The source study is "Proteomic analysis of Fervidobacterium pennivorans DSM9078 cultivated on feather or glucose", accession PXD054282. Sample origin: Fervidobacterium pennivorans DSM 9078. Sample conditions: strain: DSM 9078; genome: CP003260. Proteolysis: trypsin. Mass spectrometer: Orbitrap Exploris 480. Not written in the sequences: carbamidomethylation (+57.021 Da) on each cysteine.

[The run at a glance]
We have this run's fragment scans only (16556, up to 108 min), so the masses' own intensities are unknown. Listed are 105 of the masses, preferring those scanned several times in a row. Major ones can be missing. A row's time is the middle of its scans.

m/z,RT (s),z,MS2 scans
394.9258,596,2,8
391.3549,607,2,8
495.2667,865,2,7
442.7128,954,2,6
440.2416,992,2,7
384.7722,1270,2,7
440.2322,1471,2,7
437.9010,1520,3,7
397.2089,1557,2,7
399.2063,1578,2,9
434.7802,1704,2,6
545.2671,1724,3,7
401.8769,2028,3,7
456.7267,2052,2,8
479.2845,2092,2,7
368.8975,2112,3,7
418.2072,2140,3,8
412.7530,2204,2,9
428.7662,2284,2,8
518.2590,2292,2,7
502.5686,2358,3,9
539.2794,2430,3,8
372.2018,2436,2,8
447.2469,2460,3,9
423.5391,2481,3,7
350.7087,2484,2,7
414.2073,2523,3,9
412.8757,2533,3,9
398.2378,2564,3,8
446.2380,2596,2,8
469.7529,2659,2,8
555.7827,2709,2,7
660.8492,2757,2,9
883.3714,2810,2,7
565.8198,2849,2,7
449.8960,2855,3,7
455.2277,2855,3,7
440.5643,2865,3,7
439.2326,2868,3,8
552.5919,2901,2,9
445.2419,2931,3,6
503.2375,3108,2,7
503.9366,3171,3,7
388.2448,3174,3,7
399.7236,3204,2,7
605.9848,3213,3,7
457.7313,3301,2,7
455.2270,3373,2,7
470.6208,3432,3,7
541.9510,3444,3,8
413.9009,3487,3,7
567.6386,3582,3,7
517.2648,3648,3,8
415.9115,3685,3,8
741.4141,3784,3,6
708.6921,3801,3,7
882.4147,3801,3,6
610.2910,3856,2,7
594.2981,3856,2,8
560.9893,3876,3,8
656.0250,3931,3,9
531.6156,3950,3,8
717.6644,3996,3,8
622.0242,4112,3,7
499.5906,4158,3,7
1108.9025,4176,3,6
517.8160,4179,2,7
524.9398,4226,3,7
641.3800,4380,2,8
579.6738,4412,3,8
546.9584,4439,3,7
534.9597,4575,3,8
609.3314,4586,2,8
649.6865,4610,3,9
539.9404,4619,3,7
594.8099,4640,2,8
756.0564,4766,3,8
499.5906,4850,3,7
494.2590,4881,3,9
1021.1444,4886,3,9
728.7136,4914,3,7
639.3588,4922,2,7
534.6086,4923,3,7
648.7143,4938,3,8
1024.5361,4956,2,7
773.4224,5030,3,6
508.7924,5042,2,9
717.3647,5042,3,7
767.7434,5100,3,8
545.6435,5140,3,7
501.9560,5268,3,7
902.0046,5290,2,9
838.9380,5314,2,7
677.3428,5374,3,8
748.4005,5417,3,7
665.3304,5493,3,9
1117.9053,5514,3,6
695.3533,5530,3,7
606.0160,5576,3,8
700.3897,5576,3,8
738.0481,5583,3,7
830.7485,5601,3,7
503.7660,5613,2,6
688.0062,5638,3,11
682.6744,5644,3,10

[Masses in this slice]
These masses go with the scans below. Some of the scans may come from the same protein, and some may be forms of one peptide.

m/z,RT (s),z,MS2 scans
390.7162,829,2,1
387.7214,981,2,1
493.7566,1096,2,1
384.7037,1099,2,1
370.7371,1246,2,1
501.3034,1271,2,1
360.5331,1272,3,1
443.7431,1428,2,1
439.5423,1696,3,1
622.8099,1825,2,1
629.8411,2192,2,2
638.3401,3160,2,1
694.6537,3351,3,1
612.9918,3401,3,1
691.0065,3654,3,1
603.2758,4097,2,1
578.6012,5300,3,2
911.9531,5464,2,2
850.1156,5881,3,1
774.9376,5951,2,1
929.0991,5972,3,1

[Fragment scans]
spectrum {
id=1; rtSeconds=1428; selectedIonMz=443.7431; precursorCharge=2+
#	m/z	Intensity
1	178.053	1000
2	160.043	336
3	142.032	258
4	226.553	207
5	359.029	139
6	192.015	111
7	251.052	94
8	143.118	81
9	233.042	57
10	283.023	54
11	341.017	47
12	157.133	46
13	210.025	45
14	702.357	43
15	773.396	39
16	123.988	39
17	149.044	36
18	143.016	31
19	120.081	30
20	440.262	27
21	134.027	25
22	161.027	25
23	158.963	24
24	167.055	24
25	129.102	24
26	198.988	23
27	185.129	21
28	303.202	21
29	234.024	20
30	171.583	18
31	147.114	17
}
Identified fragments: y1 +K (147.114) | y3 +GV (303.202) | y4 +H (440.262) | y6 +FD (702.357) | y7 +A (773.396) | b2 +LA (185.129) | y1-18 (129.102) | a2 (157.133) | imm(F) (120.081)
Plausible peptides:
* LAFDHGVK [90%]

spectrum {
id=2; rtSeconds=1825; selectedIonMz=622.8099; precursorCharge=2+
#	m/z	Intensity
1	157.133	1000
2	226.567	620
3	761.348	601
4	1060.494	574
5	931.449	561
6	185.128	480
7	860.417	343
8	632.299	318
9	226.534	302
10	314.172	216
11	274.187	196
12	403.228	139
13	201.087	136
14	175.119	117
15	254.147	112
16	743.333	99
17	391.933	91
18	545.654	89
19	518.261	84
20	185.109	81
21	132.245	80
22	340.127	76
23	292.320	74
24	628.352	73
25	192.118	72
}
Identified fragments: y1 +R (175.119) | y2 +V (274.187) | y3 +E (403.228) | y4 +D (518.261) | y5 +N (632.299) | y6 +E (761.348) | y7 +V (860.417) | y8 +A (931.449) | y9 +E (1060.494) | b2 +AI (185.128) | b3 +E (314.172) | y6-18 (743.333) | a2 (157.133) | EA internal (201.087)
Plausible peptides:
* AIEAVENDEVR [99%]

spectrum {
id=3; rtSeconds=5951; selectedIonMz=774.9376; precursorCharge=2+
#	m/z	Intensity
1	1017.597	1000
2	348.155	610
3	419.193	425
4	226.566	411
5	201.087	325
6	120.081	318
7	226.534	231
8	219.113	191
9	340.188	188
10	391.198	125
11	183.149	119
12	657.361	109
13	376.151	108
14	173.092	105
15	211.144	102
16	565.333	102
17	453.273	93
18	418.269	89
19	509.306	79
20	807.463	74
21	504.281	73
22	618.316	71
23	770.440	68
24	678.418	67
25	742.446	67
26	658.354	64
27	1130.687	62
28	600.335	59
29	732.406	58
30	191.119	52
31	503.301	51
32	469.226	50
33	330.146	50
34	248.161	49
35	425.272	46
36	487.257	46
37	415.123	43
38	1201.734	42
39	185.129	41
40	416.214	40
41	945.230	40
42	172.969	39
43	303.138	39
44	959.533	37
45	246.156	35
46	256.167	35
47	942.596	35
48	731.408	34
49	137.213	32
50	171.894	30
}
Identified fragments: y2 +TK (248.161) | y4 +GI (418.269) | y5 +F (565.333) | y6 +I (678.418) | y7 +E (807.463) | y9 +PL (1017.597) | y9^2 (509.306) | y10 +I (1130.687) | y11 +A (1201.734) | b2 +AE (201.087) | b3 +F (348.155) | b4 +A (419.193) | b3-18 (330.146) | a2 (173.092) | a4 (391.198) | IP-28 internal (183.149) | AI internal (185.129) | FA-28 internal (191.119) | IP internal (211.144) | FA internal (219.113) | PLE internal (340.188) | IPLE internal (453.273) | PLEIFG internal (657.361) | imm(F) (120.081)
Plausible peptides:
* AEFAIPLEIFGITK [99%]

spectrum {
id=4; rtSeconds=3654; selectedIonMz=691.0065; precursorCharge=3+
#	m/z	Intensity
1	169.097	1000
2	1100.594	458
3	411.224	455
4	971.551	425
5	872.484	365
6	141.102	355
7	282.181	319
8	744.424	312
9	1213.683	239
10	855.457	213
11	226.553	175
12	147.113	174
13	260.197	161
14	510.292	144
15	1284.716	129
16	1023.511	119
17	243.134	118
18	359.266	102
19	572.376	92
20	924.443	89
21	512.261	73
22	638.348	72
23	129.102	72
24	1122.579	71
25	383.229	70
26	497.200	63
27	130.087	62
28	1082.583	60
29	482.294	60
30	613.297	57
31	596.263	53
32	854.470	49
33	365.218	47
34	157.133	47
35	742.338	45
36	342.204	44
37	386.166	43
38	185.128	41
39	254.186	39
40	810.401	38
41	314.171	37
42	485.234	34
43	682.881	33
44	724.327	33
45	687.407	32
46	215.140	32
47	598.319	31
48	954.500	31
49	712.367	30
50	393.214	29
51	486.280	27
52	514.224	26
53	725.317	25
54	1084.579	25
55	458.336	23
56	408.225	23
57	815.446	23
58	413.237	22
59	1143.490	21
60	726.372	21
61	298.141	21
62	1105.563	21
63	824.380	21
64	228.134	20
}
Identified fragments: y1 +K (147.113) | y7 (815.446) | y7^2 (408.225) | b11 (1143.490) | y1-18 (129.102) | y1-17 (130.087)
Plausible peptides:
* (pyro)-QYGGVHENFAGIPHYTVAK [60%]

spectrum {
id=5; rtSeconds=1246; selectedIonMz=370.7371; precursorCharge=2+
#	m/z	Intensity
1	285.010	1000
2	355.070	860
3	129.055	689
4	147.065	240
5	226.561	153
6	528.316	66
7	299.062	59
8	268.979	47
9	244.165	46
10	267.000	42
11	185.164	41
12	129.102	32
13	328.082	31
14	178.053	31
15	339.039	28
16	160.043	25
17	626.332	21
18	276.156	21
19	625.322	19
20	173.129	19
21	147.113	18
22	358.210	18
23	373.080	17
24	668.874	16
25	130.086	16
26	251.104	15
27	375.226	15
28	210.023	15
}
Identified fragments: y1 +K (147.113) | y2 +P (244.165) | y3 +N (358.210) | y5 +AV (528.316) | y1-18 (129.102) | y1-17 (130.086) | a2 (185.164)
Plausible peptides:
* LVAVNPK [90%]

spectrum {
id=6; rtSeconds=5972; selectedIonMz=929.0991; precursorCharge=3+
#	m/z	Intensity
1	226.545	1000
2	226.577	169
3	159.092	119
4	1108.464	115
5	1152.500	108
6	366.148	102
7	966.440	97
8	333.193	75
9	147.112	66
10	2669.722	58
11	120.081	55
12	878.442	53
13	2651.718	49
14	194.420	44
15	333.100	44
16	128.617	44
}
Identified fragments: y1 +K (147.112) | y2 +W (333.193) | y8 (966.440) | y9 +W (1152.500) | b3 +MYA (366.148) | b10 (1108.464) | imm(F) (120.081) | imm(W) (159.092)
Plausible peptides:
* MYAVENGDIDLVIEAWDNGFEAWK [90%]

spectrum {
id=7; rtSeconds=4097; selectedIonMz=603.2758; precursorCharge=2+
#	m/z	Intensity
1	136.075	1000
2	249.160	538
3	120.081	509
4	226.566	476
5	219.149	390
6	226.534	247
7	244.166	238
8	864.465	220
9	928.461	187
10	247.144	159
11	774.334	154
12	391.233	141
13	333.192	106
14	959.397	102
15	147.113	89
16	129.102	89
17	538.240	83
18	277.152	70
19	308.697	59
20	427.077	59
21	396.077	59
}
Identified fragments: no assignments
Plausible peptides: no confident match

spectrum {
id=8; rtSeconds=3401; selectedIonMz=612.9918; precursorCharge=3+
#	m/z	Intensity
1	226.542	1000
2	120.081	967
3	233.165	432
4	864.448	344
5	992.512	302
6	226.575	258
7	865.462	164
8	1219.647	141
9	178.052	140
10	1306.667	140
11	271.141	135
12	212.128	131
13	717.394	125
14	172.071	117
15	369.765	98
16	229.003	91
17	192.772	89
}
Identified fragments: y6 (717.394) | y7 +F (864.448) | y8 +Q (992.512) | y10 +NI (1219.647) | y11 +S (1306.667) | a2 (233.165) | GN internal (172.071) | GNV internal (271.141) | imm(F) (120.081)
Plausible peptides:
* FLGNVSNIQFTESRPK [90%]

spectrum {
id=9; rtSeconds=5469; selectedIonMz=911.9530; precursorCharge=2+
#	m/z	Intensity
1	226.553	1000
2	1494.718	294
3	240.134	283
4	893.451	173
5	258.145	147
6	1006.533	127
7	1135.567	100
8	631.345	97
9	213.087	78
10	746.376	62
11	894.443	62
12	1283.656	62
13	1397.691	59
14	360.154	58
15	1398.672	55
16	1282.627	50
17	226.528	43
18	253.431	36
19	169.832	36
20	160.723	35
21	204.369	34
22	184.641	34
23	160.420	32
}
Identified fragments: y5 (631.345) | y6 +D (746.376) | y7 +F (893.451) | y8 +L (1006.533) | y9 +E (1135.567) | y10 +F (1282.627) | y11 +D (1397.691) | y12 +P (1494.718) | b3 +GSI (258.145) | b3-18 (240.134) | PD internal (213.087) | PDF internal (360.154)
Plausible peptides:
* GSIAPDFELFDTNLQR [99%]

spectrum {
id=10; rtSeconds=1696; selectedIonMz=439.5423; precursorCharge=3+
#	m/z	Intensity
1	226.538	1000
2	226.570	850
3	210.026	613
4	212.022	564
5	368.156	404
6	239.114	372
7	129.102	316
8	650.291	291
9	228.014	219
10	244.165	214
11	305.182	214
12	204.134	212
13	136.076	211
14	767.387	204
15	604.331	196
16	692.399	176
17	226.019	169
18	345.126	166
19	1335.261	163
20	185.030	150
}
Identified fragments: y2 +GK (204.134) | y3 +T (305.182) | b2 +TH (239.114) | b3 +E (368.156) | y1-18 (129.102)
Plausible peptides:
* THEWIDTETGK [99%]

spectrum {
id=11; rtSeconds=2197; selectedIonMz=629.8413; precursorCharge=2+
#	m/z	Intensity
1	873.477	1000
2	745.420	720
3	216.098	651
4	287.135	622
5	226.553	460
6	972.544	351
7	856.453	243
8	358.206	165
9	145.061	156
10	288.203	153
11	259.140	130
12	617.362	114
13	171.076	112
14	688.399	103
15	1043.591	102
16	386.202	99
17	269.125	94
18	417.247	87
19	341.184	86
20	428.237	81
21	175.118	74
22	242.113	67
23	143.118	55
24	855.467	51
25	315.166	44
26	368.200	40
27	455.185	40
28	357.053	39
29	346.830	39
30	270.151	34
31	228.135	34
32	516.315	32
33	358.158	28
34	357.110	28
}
Identified fragments: y1 +R (175.118) | y2 +L (288.203) | y3 +E (417.247) | y4 +V (516.315) | y5 +T (617.362) | y6 +A (688.399) | y7 +G (745.420) | y8 +Q (873.477) | y9 +V (972.544) | y10 +A (1043.591) | b2 +SG (145.061) | b3 +A (216.098) | b4 +A (287.135) | b5 +V (386.202) | y8-18 (855.467) | y8-17 (856.453) | y8-18^2 (428.237) | b4-18 (269.125) | a4 (259.140) | a5 (358.206) | VQ internal (228.135)
Plausible peptides:
* SGAAVQGATVELR [99%]

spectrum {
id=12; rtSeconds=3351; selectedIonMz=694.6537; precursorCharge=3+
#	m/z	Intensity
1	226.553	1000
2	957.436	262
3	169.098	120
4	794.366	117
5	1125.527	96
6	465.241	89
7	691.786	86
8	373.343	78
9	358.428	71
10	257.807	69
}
Identified fragments: y5 (465.241) | y8 +VDD (794.366) | b8 (957.436) | b10 +PA (1125.527)
Plausible peptides:
* TWKEDPEAPAYVDDGFGGK [60%]

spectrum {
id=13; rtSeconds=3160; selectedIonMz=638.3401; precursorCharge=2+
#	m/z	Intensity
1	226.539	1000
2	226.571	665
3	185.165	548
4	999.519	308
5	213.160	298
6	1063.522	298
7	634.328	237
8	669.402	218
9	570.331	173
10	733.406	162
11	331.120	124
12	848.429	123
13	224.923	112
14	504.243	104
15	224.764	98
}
Identified fragments: y6 (634.328) | y7 +V (733.406) | y8 +D (848.429) | y10 +TN (1063.522) | b2 +VL (213.160) | y6-64 (570.331) | y7-64 (669.402) | y10-64 (999.519) | a2 (185.165)
Plausible peptides:
* VLTNDVGM(ox)GVVR [90%]

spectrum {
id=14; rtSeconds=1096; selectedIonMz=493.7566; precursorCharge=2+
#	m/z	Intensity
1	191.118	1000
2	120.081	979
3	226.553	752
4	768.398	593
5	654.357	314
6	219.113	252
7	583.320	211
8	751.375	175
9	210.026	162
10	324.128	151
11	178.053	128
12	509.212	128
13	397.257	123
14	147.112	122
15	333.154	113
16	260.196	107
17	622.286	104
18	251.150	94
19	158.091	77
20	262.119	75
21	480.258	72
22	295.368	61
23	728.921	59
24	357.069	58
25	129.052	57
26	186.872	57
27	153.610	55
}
Identified fragments: y1 +K (147.112) | y2 +I (260.196) | y3 +H (397.257) | y5 +GE (583.320) | y6 +A (654.357) | y7 +N (768.398) | b2 +AF (219.113) | b3 +N (333.154) | y7-17 (751.375) | a2 (191.118) | HI internal (251.150) | FN internal (262.119) | GEH internal (324.128) | imm(F) (120.081)
Plausible peptides:
* AFNAGEHIK [99%]

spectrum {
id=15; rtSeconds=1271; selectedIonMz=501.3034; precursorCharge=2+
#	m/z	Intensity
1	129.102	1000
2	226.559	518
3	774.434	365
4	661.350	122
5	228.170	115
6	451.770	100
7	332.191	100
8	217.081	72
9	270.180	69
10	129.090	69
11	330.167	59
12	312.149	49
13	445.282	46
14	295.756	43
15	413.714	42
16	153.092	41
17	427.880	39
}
Identified fragments: y3 +QGK (332.191) | y4 +I (445.282) | y6 +SE (661.350) | y7 +L (774.434) | y8^2 +K (451.770) | b2 +VK (228.170) | y1-18 (129.102) | LSE internal (330.167)
Plausible peptides:
* VKLSEIQGK [99%]

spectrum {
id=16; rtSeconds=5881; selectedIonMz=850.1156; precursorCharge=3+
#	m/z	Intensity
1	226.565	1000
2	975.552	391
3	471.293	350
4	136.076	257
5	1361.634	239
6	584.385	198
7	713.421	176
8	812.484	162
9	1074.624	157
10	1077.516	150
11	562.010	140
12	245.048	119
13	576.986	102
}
Identified fragments: y5 (471.293) | y6 +L (584.385) | y7 +E (713.421) | y8 +V (812.484) | y9 +Y (975.552) | y10 +V (1074.624) | b13 (1361.634) | imm(Y) (136.076)
Plausible peptides:
* VGVSNYAQEQLGDIVYVELPAVGK [90%]

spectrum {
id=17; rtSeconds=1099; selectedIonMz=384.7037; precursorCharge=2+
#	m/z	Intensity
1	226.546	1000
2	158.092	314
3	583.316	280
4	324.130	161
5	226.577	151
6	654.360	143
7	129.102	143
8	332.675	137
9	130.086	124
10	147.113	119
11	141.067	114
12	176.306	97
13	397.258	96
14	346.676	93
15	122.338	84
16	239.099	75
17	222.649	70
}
Against scan 14, this peptide measures about 218.11 Da lighter. Shared peaks include that scan's y1, y3, y5 and y6.
Identified fragments: y1 +K (147.113) | y3 +HI (397.258) | y5 +GE (583.316) | y6 +A (654.360) | y1-18 (129.102) | y1-17 (130.086) | a2 (158.092) | GEH internal (324.130)
Plausible peptides:
* NAGEHIK [98%]

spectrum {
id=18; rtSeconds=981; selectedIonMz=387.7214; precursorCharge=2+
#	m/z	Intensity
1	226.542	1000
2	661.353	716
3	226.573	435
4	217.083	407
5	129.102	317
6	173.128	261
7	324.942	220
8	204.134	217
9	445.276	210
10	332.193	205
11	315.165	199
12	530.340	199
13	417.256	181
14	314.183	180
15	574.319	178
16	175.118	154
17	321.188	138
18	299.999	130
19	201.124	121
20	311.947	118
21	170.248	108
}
Compared with scan 15, the neutral mass is about 227.16 Da lighter. Shared peaks include scan 15's y3, y4 and y6.
Identified fragments: y2 +GK (204.134) | y3 +Q (332.193) | y4 +I (445.276) | y5 +E (574.319) | y6 +S (661.353) | b2 +LS (201.124) | y1-18 (129.102) | y3-18 (314.183) | y3-17 (315.165) | a2 (173.128)
Plausible peptides:
* LSEIQGK [99%]

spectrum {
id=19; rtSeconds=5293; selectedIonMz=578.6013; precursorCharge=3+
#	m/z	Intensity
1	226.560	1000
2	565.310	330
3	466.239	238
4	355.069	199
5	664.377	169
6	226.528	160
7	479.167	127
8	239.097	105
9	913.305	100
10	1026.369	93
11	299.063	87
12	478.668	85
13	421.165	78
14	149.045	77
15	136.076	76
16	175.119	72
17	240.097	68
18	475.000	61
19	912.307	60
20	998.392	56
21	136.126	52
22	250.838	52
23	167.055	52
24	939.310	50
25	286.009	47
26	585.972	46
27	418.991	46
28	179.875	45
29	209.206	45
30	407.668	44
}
Identified fragments: no assignments
Plausible peptides: no reliable match

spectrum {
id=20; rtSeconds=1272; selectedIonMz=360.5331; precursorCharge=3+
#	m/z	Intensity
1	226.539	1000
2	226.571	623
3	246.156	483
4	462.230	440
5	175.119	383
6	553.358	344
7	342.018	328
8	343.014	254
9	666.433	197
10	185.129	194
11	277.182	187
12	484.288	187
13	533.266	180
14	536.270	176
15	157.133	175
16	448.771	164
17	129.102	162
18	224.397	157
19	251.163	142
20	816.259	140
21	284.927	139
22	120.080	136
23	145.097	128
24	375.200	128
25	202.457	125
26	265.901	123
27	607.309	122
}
Identified fragments: y1 +R (175.119) | y2 +A (246.156) | y3 +E (375.200) | y4 +S (462.230) | y5 +A (533.266) | imm(F) (120.080)
Plausible peptides:
* FKGLTASEAR [99%]

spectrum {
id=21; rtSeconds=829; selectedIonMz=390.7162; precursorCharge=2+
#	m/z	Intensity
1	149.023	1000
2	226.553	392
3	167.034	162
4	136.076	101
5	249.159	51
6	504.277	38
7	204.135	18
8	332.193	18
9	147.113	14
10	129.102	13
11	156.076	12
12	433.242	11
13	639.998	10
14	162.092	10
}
Identified fragments: y1 +K (147.113) | y2 +G (204.135) | y3 +Q (332.193) | y4 +T (433.242) | y5 +A (504.277) | y1-18 (129.102) | a2 (249.159) | imm(Y) (136.076)
Plausible peptides:
* YIATQGK [90%]

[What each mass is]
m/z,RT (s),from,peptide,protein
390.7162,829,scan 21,YIATQGK,valS
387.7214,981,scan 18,LSEIQGK,Peroxiredoxin (H9UBI7)
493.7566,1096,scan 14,AFNAGEHIK,Carbohydrate-binding domain-containing protein (H9UDD2)
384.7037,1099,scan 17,NAGEHIK,Carbohydrate-binding domain-containing protein (H9UDD2)
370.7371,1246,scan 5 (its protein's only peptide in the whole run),LVAVNPK,2-amino-4-ketopentanoate thiolase (H9UEU6) (rests on one peptide)
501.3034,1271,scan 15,VKLSEIQGK,Peroxiredoxin (H9UBI7)
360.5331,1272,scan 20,FKGLTASEAR,valS
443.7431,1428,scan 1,LAFDHGVK,hutU
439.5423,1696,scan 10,THEWIDTETGK,gcvH
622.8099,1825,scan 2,AIEAVENDEVR,valS
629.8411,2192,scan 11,SGAAVQGATVELR,Uncharacterized protein (H9UD27)
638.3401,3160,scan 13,VLTNDVGM(ox)GVVR,hutU
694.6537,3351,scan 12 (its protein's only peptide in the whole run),TWKEDPEAPAYVDDGFGGK (uncertain),"1,4-alpha-glucan branching enzyme (H9UDC9), if the peptide is right (rests on one peptide)"
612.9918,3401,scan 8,FLGNVSNIQFTESRPK,valS
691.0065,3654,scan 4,(pyro)-QYGGVHENFAGIPHYTVAK (uncertain),"Peroxiredoxin (H9UBI7), if the peptide is right"
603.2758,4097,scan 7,no label,-
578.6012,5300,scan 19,no label,-
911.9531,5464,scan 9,GSIAPDFELFDTNLQR,Peroxiredoxin (H9UBI7)
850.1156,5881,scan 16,VGVSNYAQEQLGDIVYVELPAVGK,gcvH
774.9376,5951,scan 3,AEFAIPLEIFGITK,Carbohydrate-binding domain-containing protein (H9UDD2)
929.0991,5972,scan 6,MYAVENGDIDLVIEAWDNGFEAWK,Carbohydrate-binding domain-containing protein (H9UDD2)

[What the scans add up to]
- Scans 1 and 13: 2 peptides of Urocanate hydratase (hutU, H9UEG2). These scans cover residues 323-330 and 514-525 of its 551 residues.
- Scans 2, 8, 20 and 21: 4 peptides of Valine--tRNA ligase (valS, H9UBI1). These scans cover residues 93-99, 307-316, 368-378 and 762-777 of its 867 residues.
- Scans 3, 6, 14 and 17: 4 peptides of Carbohydrate-binding domain-containing protein (Ferpe_1456, H9UDD2). These scans cover residues 114-137 and 153-175 of its 235 residues.
- Scans 9, 15 and 18: 3 peptides of Peroxiredoxin (Ferpe_0763, H9UBI7). These scans cover residues 5-29 of its 150 residues. Scan 4 may belong here too.
- Scans 10 and 16: 2 peptides of Glycine cleavage system H protein (gcvH, H9UCW2). These scans cover residues 7-41 of its 117 residues.